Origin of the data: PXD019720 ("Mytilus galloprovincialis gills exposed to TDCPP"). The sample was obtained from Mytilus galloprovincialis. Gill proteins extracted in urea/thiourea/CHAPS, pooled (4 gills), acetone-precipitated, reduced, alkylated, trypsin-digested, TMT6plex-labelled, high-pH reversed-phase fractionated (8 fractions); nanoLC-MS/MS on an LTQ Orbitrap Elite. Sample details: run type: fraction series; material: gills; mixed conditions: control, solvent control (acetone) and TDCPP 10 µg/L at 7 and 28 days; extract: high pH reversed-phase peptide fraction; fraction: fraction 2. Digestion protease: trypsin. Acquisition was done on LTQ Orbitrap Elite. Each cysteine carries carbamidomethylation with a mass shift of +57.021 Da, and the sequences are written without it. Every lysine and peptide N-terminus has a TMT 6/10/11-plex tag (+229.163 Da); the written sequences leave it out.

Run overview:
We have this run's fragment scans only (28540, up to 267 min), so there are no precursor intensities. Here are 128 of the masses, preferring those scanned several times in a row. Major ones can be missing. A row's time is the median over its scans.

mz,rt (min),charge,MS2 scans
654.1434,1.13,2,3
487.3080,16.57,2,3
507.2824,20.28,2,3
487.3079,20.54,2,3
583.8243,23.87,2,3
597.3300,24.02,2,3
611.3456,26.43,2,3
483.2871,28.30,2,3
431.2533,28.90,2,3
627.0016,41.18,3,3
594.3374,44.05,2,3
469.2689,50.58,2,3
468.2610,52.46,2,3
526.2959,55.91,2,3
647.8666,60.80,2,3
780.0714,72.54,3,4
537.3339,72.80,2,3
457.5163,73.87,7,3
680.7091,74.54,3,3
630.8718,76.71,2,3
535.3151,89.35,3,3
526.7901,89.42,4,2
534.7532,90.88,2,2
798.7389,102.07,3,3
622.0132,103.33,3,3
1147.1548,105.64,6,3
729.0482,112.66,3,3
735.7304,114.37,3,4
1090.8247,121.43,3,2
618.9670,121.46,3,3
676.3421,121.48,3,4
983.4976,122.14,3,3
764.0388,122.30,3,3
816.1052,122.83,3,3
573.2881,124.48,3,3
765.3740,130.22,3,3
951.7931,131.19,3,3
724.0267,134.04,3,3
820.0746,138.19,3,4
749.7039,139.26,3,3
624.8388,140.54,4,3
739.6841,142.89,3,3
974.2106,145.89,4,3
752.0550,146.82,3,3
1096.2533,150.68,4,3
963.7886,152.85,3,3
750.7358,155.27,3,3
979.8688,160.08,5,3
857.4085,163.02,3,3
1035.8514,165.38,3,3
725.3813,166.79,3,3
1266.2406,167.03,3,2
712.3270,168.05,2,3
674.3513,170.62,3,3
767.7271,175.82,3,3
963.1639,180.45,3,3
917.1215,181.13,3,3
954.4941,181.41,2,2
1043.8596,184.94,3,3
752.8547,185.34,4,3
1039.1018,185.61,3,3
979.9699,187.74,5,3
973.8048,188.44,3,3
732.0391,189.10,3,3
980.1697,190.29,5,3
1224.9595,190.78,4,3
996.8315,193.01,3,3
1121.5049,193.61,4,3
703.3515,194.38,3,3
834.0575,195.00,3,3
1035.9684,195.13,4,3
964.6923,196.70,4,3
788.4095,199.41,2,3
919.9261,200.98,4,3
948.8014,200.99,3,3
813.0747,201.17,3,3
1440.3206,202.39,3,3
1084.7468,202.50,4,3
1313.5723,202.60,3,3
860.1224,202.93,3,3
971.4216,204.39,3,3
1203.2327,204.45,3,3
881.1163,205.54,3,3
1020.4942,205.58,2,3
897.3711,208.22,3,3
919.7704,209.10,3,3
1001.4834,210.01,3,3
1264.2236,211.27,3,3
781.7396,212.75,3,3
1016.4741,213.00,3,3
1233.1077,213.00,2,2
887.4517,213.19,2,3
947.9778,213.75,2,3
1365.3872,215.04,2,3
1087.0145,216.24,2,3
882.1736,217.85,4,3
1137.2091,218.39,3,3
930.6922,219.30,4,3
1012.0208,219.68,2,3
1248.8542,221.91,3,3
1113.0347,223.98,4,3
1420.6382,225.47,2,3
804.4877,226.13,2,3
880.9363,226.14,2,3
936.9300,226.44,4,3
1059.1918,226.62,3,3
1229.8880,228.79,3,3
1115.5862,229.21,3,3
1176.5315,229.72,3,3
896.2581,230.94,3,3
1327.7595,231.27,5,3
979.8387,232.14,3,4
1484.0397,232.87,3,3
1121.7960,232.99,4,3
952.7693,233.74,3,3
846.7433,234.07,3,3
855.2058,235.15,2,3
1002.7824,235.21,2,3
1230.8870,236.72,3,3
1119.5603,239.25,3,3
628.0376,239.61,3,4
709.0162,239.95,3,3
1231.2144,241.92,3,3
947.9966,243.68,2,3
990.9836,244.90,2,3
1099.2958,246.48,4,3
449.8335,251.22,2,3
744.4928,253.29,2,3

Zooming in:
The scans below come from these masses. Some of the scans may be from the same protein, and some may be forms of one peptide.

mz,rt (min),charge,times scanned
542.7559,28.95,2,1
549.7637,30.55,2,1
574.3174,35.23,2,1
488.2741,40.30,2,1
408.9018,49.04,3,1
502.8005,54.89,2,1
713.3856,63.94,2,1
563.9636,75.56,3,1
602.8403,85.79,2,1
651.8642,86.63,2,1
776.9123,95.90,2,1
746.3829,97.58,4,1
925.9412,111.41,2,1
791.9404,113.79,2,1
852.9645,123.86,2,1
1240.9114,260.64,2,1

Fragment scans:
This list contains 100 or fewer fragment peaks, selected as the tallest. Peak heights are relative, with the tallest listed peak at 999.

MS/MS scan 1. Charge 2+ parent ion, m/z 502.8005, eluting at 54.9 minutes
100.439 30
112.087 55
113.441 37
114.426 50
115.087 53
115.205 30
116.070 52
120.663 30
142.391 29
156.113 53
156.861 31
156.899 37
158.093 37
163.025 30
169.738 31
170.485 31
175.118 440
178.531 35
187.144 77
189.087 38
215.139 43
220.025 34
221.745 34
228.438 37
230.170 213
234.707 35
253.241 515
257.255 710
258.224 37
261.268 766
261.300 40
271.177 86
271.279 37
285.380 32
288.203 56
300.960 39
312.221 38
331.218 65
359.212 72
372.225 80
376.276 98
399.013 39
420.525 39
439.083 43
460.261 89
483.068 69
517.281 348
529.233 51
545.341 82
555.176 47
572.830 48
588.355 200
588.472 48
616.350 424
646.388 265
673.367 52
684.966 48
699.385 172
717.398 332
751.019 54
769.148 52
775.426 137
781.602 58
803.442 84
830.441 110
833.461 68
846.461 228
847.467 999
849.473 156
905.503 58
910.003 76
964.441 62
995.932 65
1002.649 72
Likeliest peptide: ETGVTIR
Estimated confidence: moderate
Assigned peaks:
m/z 175.118: y1
m/z 616.350: b4
m/z 517.281: b3
m/z 717.398: b5
m/z 646.388: y6
m/z 230.170: cleaved tag
m/z 588.355: a4
m/z 699.385: b5-H2O
m/z 460.261: b2
m/z 271.177: y2-NH3
m/z 545.341: y5
m/z 372.225: y3-NH3
m/z 359.212: b1
m/z 331.218: a1
m/z 288.203: y2
m/z 112.087: imm R-NH3
m/z 158.093: y1-NH3

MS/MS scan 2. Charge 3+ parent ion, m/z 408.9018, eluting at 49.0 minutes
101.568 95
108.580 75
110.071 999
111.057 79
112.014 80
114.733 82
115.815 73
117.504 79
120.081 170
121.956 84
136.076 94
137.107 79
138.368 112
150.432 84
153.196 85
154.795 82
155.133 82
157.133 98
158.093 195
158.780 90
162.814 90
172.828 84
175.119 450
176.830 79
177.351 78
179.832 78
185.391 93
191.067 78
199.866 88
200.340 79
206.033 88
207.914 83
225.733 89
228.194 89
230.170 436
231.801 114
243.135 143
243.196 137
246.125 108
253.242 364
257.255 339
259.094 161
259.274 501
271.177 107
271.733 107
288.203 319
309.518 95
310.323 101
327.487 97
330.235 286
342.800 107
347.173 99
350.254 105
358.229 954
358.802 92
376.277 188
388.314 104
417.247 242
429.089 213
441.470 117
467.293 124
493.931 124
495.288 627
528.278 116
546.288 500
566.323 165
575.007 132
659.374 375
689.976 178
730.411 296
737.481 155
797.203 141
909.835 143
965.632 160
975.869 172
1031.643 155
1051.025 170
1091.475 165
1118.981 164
Likeliest peptide: QHAIEELR
Estimated confidence: very high
Assigned peaks:
m/z 110.071: imm H
m/z 358.229: b1
m/z 495.288: b2
m/z 546.288: y4
m/z 175.119: y1
m/z 230.170: cleaved tag
m/z 659.374: y5
m/z 288.203: y2
m/z 730.411: y6
m/z 330.235: a1
m/z 417.247: y3
m/z 158.093: y1-NH3
m/z 566.323: b3
m/z 259.094: internal EE
m/z 243.135: internal IE
m/z 467.293: a2
m/z 528.278: y4-H2O
m/z 271.177: y2-NH3

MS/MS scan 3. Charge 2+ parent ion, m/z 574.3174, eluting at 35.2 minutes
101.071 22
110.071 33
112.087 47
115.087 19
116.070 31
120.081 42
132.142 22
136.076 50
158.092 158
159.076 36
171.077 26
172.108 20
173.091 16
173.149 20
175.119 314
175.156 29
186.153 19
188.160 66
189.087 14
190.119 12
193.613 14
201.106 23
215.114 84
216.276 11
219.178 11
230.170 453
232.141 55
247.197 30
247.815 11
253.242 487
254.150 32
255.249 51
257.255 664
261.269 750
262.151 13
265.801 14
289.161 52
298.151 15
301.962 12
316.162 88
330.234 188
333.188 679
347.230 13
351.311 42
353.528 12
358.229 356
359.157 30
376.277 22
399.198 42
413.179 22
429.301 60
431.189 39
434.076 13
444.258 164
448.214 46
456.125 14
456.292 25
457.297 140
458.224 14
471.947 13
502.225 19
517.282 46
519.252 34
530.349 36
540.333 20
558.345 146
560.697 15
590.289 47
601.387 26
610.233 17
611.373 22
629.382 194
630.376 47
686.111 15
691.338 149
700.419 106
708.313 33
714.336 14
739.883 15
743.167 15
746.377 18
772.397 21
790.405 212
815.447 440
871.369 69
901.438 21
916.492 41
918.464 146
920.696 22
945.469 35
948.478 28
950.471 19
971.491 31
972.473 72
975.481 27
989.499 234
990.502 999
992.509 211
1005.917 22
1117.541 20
Likeliest peptide: QVTAADTGR
Estimated confidence: very high
Assigned peaks:
m/z 333.188: y3
m/z 230.170: cleaved tag
m/z 815.447: b6
m/z 358.229: b1
m/z 175.119: y1
m/z 790.405: y8
m/z 629.382: b4
m/z 330.234: a1
m/z 158.092: y1-NH3
m/z 691.338: y7
m/z 558.345: b3
m/z 457.297: b2
m/z 700.419: b5
m/z 316.162: y3-NH3
m/z 215.114: y2-NH3
m/z 429.301: a2
m/z 232.141: y2
m/z 590.289: y6
m/z 112.087: imm R-NH3
m/z 448.214: y4
m/z 916.492: b7
m/z 431.189: y4-NH3
m/z 530.349: a3
m/z 519.252: y5
m/z 359.157: internal TAAD
m/z 601.387: a4
m/z 101.071: imm Q
m/z 611.373: b4-H2O
m/z 772.397: y8-H2O
m/z 540.333: b3-H2O
m/z 502.225: y5-NH3

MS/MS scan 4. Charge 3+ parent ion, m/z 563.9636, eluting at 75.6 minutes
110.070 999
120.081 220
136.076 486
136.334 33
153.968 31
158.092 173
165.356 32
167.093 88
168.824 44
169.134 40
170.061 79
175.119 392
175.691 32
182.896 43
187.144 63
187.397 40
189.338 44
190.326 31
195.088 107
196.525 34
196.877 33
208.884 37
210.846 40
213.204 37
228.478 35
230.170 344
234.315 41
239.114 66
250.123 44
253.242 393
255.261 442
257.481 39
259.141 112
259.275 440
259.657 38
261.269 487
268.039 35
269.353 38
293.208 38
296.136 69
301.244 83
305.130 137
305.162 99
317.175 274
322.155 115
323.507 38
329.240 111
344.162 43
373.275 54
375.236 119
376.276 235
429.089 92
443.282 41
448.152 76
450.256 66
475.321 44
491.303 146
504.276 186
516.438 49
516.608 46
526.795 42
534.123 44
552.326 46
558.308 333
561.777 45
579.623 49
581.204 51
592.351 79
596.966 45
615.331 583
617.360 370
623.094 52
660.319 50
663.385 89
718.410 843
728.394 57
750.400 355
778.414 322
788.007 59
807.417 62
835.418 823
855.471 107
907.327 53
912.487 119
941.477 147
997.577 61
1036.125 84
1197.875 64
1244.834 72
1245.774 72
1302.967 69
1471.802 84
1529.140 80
Likeliest peptide: VNDGYGHTIEVTR
Estimated confidence: very high
Assigned peaks:
m/z 110.070: imm H
m/z 718.410: y6
m/z 835.418: b6
m/z 615.331: b4
m/z 136.076: imm Y
m/z 175.119: y1
m/z 617.360: y5
m/z 230.170: cleaved tag
m/z 558.308: b3
m/z 504.276: y4
m/z 158.092: y1-NH3
m/z 912.487: y8
m/z 375.236: y3
m/z 259.141: y2-NH3
m/z 329.240: b1
m/z 195.088: internal GH
m/z 855.471: y7
m/z 167.093: internal GH-CO
m/z 301.244: a1
m/z 296.136: internal GHT
m/z 239.114: internal HT
m/z 807.417: a6
m/z 443.282: b2

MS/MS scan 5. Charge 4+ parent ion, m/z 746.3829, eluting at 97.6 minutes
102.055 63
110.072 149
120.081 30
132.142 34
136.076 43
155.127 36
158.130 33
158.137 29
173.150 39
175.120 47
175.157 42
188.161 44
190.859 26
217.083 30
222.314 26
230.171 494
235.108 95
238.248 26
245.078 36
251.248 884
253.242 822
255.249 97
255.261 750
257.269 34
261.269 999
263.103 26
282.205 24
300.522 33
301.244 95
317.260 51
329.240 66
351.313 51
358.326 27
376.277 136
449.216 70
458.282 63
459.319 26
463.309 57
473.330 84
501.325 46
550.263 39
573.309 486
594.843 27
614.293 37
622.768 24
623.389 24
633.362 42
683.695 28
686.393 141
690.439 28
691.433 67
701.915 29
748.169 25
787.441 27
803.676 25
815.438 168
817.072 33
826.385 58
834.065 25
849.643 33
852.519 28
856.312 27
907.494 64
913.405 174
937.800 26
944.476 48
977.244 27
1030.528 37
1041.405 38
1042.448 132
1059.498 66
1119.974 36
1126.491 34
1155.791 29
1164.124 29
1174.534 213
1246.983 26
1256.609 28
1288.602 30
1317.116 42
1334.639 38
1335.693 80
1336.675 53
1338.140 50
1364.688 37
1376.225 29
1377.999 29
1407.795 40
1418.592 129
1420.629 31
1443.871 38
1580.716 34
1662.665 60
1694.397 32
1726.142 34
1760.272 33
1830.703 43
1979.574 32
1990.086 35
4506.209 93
Likeliest peptide: VEDLEEDDEDEDKDKDK
Estimated confidence: very high
Assigned peaks:
m/z 230.171: cleaved tag
m/z 573.309: b3
m/z 1174.534: b8
m/z 815.438: b5
m/z 686.393: b4
m/z 376.277: y1
m/z 1418.592: b10
m/z 301.244: a1
m/z 1059.498: b7
m/z 329.240: b1
m/z 458.282: b2
m/z 102.055: imm E
m/z 1662.665: b12
m/z 944.476: b6
m/z 787.441: a5

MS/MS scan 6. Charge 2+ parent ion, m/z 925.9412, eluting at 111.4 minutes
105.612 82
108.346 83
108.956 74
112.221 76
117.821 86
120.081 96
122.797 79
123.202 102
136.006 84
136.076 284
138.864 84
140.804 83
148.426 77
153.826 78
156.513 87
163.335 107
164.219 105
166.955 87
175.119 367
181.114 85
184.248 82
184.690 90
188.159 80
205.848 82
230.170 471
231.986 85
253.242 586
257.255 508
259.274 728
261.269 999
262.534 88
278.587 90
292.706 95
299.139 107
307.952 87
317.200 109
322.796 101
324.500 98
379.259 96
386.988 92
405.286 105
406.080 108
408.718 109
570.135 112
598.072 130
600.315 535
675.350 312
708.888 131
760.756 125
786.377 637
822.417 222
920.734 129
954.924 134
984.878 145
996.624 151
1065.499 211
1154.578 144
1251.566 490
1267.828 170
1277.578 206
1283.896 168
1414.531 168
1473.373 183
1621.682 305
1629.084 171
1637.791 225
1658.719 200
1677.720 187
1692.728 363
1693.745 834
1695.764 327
Likeliest peptide: SQETFQDADVYYR
Estimated confidence: very high
Assigned peaks:
m/z 786.377: y6
m/z 600.315: y4
m/z 1251.566: b9
m/z 230.170: cleaved tag
m/z 175.119: y1
m/z 675.350: b4
m/z 136.076: imm Y
m/z 822.417: b5
m/z 1065.499: b7
m/z 1277.578: y10
m/z 317.200: b1
m/z 120.081: imm F

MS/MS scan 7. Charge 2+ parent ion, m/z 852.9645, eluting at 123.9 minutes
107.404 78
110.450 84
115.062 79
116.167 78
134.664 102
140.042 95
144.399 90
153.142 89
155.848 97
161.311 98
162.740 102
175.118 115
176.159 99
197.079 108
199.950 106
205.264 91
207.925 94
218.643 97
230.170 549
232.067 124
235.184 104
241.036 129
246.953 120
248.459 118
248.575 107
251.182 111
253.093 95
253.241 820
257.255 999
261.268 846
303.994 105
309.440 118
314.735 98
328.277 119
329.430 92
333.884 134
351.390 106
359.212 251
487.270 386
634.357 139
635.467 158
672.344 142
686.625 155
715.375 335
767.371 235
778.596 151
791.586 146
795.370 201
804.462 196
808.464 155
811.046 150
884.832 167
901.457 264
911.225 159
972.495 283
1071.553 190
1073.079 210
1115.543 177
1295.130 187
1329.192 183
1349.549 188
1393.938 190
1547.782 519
Likeliest peptide: EQVEWAVEEK
Estimated confidence: very high
Assigned peaks:
m/z 230.170: cleaved tag
m/z 487.270: b2
m/z 715.375: b4
m/z 972.495: b6
m/z 901.457: b5
m/z 359.212: b1
m/z 804.462: y5
m/z 1071.553: b7
m/z 634.357: y3

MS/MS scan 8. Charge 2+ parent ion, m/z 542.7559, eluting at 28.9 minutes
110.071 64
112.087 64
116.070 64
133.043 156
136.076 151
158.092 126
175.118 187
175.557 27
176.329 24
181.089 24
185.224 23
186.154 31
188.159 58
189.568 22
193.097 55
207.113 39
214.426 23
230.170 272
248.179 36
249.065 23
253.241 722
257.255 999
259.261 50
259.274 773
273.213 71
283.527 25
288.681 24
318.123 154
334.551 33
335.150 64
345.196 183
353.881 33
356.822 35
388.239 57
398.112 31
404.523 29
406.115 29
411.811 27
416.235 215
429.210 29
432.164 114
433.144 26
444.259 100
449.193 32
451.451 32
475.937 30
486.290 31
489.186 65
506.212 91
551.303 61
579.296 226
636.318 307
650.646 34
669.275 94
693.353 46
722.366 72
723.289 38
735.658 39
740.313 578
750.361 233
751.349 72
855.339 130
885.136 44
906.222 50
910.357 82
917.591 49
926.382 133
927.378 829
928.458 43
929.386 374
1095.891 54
Likeliest peptide: DAYGNCR
Estimated confidence: very high
Assigned peaks:
m/z 740.313: y6
m/z 636.318: b4
m/z 230.170: cleaved tag
m/z 750.361: b5
m/z 579.296: b3
m/z 416.235: b2
m/z 175.118: y1
m/z 345.196: b1
m/z 133.043: imm C(cam)
m/z 318.123: y2-NH3
m/z 136.076: imm Y
m/z 158.092: y1-NH3
m/z 432.164: y3-NH3
m/z 669.275: y5
m/z 506.212: y4
m/z 722.366: a5
m/z 489.186: y4-NH3
m/z 112.087: imm R-NH3
m/z 335.150: y2
m/z 551.303: a3
m/z 388.239: a2
m/z 723.289: y6-NH3
m/z 449.193: y3

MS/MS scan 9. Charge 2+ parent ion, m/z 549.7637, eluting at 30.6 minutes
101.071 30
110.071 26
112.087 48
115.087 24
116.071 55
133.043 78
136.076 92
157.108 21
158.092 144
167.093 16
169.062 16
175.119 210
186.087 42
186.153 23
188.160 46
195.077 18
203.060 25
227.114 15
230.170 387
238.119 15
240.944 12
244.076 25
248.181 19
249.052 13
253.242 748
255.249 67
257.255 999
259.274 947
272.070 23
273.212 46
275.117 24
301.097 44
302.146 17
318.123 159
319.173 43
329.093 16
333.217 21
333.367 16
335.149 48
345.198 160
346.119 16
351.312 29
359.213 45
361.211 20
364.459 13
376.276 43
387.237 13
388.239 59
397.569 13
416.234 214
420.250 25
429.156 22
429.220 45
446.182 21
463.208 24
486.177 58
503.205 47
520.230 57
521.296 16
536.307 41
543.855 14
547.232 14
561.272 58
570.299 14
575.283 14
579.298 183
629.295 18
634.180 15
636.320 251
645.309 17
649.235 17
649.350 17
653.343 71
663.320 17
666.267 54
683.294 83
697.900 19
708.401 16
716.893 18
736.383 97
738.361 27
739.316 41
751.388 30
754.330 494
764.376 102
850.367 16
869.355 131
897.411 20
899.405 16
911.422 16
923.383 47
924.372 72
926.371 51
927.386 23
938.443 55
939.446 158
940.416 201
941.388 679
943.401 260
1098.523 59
Likeliest peptide: DAYGQCR
Estimated confidence: very high
Assigned peaks:
m/z 754.330: y6
m/z 230.170: cleaved tag
m/z 636.320: b4
m/z 416.234: b2
m/z 175.119: y1
m/z 579.298: b3
m/z 345.198: b1
m/z 318.123: y2-NH3
m/z 158.092: y1-NH3
m/z 764.376: b5
m/z 736.383: a5
m/z 136.076: imm Y
m/z 683.294: y5
m/z 133.043: imm C(cam)
m/z 1098.523: prec
m/z 388.239: a2
m/z 520.230: y4
m/z 666.267: y5-NH3
m/z 335.149: y2
m/z 112.087: imm R-NH3
m/z 503.205: y4-NH3
m/z 101.071: imm Q
m/z 463.208: y3
m/z 157.108: y1-H2O
m/z 446.182: y3-NH3
m/z 346.119: internal GQC

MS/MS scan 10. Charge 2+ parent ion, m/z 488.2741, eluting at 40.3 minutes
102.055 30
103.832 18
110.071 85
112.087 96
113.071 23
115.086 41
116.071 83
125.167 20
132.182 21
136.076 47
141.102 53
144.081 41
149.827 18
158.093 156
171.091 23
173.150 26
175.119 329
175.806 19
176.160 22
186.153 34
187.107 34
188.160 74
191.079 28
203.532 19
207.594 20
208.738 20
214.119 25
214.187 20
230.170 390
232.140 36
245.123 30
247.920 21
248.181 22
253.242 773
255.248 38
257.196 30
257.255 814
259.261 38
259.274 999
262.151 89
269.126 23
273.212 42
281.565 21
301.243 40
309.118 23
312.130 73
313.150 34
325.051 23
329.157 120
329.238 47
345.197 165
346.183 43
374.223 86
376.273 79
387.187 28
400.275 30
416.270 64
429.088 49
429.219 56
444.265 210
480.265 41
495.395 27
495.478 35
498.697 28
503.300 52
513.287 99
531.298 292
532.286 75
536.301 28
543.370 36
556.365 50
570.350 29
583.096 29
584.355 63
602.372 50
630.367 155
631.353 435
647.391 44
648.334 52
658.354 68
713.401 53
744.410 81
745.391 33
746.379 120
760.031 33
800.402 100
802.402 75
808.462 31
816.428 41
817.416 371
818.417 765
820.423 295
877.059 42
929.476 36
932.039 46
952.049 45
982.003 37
Likeliest peptide: DVSVNGR
Estimated confidence: moderate
Assigned peaks:
m/z 631.353: y6
m/z 230.170: cleaved tag
m/z 175.119: y1
m/z 531.298: b3
m/z 444.265: b2
m/z 345.197: b1
m/z 158.093: y1-NH3
m/z 630.367: b4
m/z 329.157: y3-NH3
m/z 513.287: b3-H2O
m/z 112.087: imm R-NH3
m/z 744.410: b5
m/z 532.286: y5
m/z 416.270: a2
m/z 503.300: a3
m/z 602.372: a4
m/z 346.183: y3
m/z 232.140: y2

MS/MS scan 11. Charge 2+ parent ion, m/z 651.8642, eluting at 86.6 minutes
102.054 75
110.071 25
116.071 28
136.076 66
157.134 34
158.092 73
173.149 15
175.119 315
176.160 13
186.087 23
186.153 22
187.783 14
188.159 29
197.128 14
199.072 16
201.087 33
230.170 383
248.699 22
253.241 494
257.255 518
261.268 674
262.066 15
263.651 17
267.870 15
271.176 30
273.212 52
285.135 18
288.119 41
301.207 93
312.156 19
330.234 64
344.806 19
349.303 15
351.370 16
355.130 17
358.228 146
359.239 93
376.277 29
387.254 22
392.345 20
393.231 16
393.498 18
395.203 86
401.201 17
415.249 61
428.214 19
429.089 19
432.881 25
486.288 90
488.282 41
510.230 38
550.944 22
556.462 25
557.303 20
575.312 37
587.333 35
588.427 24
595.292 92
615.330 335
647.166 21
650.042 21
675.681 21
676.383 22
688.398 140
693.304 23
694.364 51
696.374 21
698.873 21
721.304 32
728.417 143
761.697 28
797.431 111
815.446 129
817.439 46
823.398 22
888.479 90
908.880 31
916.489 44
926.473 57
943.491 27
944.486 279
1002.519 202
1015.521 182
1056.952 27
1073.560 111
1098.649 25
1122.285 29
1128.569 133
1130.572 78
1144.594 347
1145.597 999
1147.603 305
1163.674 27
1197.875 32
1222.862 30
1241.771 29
Likeliest peptide: ANAELSEAIR
Estimated confidence: very high
Assigned peaks:
m/z 230.170: cleaved tag
m/z 615.330: b4
m/z 175.119: y1
m/z 944.486: b7
m/z 1002.519: y9
m/z 1015.521: b8
m/z 728.417: b5
m/z 688.398: y6
m/z 815.446: b6
m/z 797.431: b6-H2O
m/z 301.207: b1
m/z 359.239: y3
m/z 888.479: y8
m/z 486.288: b3
m/z 102.054: imm E
m/z 158.092: y1-NH3
m/z 415.249: b2
m/z 926.473: b7-H2O
m/z 273.212: a1
m/z 817.439: y7
m/z 916.489: a7
m/z 288.119: internal SEA
m/z 488.282: y4
m/z 575.312: y5
m/z 587.333: a4
m/z 271.176: y2-NH3
m/z 387.254: a2
m/z 557.303: y5-H2O
m/z 428.214: internal NAEL
m/z 401.201: internal AELS

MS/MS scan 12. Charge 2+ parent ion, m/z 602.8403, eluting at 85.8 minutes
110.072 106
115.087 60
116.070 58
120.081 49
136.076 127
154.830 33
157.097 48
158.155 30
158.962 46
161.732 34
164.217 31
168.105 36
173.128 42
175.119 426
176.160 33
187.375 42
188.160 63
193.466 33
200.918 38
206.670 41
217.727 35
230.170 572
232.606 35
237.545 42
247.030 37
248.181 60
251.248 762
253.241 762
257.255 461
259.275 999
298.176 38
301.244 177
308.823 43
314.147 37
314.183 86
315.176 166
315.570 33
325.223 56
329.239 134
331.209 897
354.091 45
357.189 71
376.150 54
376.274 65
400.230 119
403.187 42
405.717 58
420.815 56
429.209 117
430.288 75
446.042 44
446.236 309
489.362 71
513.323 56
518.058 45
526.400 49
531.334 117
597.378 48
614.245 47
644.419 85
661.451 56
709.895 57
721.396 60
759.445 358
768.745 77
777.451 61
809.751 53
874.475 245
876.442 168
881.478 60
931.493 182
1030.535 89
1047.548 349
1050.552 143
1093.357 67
Likeliest peptide: VTTLDN[Deamidated]GVR
Estimated confidence: very high
Assigned peaks:
m/z 331.209: y3
m/z 230.170: cleaved tag
m/z 175.119: y1
m/z 759.445: b5
m/z 446.236: y4
m/z 874.475: b6
m/z 931.493: b7
m/z 301.244: a1
m/z 876.442: y8
m/z 329.239: b1
m/z 531.334: b3
m/z 429.209: y4-NH3
m/z 314.183: y3-NH3
m/z 644.419: b4
m/z 430.288: b2
m/z 513.323: b3-H2O

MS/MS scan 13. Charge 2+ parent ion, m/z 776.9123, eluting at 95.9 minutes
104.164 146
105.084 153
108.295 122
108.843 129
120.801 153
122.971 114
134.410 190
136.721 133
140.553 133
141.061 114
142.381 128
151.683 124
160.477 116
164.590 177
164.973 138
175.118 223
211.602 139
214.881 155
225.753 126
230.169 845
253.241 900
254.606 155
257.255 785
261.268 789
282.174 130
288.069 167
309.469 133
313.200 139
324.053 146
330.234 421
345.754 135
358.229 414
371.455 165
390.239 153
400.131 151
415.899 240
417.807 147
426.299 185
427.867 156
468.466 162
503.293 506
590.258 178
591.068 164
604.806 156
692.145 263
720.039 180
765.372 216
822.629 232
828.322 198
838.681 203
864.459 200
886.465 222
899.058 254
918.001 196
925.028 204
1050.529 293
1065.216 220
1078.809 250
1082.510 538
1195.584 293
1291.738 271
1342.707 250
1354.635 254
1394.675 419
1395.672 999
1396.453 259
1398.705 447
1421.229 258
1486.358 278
Likeliest peptide: QLYETADTNLR
Estimated confidence: very high
Assigned peaks:
m/z 230.169: cleaved tag
m/z 1082.510: y9
m/z 503.293: y4
m/z 330.234: a1
m/z 358.229: b1
m/z 1050.529: b7
m/z 1195.584: y10
m/z 175.118: y1
m/z 864.459: b5

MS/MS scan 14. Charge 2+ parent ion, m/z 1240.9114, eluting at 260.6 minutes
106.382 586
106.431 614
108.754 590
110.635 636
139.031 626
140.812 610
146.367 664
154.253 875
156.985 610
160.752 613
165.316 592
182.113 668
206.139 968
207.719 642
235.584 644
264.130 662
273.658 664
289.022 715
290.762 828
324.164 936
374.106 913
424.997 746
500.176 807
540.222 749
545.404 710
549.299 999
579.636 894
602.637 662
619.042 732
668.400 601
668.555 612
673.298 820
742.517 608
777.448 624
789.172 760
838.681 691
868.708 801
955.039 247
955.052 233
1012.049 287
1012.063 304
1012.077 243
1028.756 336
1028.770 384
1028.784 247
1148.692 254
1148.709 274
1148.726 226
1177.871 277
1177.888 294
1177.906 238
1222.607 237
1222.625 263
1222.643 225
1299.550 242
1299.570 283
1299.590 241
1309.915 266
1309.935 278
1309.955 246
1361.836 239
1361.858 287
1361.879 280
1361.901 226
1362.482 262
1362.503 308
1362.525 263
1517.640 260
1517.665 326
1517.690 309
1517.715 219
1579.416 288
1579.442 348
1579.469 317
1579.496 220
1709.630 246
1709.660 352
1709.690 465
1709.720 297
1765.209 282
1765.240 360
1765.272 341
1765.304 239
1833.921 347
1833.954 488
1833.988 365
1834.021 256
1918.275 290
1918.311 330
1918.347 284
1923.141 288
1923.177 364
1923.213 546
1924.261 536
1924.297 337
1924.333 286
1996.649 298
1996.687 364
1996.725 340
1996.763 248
Likeliest peptide: no reliable match

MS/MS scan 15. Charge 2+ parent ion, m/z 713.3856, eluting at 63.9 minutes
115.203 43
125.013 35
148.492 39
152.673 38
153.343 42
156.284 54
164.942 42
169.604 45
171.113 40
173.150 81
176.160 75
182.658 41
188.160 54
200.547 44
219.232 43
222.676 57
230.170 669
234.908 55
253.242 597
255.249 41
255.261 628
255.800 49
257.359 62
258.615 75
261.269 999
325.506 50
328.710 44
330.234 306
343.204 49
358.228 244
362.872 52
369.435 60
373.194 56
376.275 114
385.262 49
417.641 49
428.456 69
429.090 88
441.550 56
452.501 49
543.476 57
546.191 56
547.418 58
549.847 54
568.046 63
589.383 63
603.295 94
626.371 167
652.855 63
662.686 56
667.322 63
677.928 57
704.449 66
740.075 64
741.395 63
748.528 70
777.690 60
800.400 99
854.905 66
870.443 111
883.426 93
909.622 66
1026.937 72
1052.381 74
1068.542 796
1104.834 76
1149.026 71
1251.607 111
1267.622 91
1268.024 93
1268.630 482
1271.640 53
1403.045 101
Likeliest peptide: QPTEDYSK
Estimated confidence: moderate
Assigned peaks:
m/z 1068.542: y7
m/z 230.170: cleaved tag
m/z 330.234: a1
m/z 358.228: b1
m/z 626.371: y3
m/z 376.275: y1
m/z 870.443: y5
m/z 800.400: b5
m/z 741.395: y4

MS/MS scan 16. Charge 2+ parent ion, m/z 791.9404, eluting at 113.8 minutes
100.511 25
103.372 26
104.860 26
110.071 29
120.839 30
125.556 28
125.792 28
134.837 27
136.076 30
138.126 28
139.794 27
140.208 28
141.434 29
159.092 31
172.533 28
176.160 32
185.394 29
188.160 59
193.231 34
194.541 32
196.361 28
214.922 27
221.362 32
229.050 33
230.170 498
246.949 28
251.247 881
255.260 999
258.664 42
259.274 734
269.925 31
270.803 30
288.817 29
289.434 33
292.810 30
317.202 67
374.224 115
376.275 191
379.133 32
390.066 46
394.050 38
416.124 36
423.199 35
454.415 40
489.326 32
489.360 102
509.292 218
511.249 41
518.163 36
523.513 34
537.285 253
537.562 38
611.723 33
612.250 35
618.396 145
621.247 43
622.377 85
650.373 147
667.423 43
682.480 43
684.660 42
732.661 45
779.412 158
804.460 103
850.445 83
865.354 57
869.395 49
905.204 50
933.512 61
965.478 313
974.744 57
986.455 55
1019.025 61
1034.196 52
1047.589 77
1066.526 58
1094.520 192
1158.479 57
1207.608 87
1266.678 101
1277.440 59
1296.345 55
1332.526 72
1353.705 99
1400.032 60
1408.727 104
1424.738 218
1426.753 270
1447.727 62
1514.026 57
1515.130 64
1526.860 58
Likeliest peptide: SGYIEADELK
Estimated confidence: very high
Assigned peaks:
m/z 230.170: cleaved tag
m/z 965.478: b7
m/z 537.285: b3
m/z 509.292: a3
m/z 1094.520: b8
m/z 376.275: y1
m/z 779.412: b5
m/z 650.373: b4
m/z 618.396: y3
m/z 374.224: b2
m/z 804.460: y5
m/z 489.360: y2
m/z 1266.678: y9
m/z 1207.608: b9
m/z 622.377: a4
m/z 850.445: b6
m/z 317.202: b1
m/z 933.512: y6
m/z 1066.526: a8
m/z 136.076: imm Y

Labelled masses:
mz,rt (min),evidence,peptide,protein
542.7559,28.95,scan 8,DAYGNCR,Uncharacterized protein (A0A8B6CB58)
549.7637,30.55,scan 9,DAYGQCR,Uncharacterized protein (A0A8B6CB58)
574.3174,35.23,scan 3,QVTAADTGR,Heparan sulfate proteoglycan 2 (Perlecan) (A0A8B6E7A6)
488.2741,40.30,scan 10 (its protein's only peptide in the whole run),DVSVNGR (uncertain),"60 kDa SS-A/Ro ribonucleoprotein (A0A8B6BMA9), if the peptide is right (rests on one peptide)"
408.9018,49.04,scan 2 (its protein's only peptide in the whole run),QHAIEELR,Phosphoinositide 3-kinase adapter protein 1 (A0A8B6E0P2) (rests on one peptide)
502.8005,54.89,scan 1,ETGVTIR (uncertain),"Heparan sulfate proteoglycan 2 (Perlecan) (A0A8B6E7A6), if the peptide is right"
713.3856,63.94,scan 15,QPTEDYSK (uncertain),"Uncharacterized protein (A0A8B6D086), if the peptide is right"
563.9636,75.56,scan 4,VNDGYGHTIEVTR,Heparan sulfate proteoglycan 2 (Perlecan) (A0A8B6E7A6)
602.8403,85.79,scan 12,VTTLDN[Deamidated]GVR,Mitochondrial-processing peptidase subunit beta (A0A8B6G0R5)
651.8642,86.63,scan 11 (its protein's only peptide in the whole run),ANAELSEAIR,Uncharacterized protein (A0A8B6DLC8) (rests on one peptide)
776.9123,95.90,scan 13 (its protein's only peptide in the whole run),QLYETADTNLR,"Homogentisate 1,2-dioxygenase (A0A8B6FBU3) (rests on one peptide)"
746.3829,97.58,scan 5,VEDLEEDDEDEDKDKDK,hsp90-2
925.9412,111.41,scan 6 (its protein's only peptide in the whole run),SQETFQDADVYYR,DEP domain-containing protein (A0A8B6E0F9) (rests on one peptide)
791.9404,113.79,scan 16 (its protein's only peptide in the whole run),SGYIEADELK,EF-hand domain-containing protein (A0A8B6GEP1) (rests on one peptide)
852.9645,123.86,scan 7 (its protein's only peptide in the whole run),EQVEWAVEEK,Betaine-homocysteine S-methyltransferase (A0A8B6E202) (rests on one peptide)
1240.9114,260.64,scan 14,no label,-

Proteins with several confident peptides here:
- Scans 3 and 4: 2 peptides of Heparan sulfate proteoglycan 2 (Perlecan) (MGAL_10B066868, A0A8B6E7A6). These scans cover residues 678-686 and 1606-1618 of its 1704 residues. Scan 1 may belong here too.
- Scans 8 and 9: 2 peptides of Uncharacterized protein (MGAL_10B001637, A0A8B6CB58). These scans cover residues 162-168 and 256-262 of its 299 residues.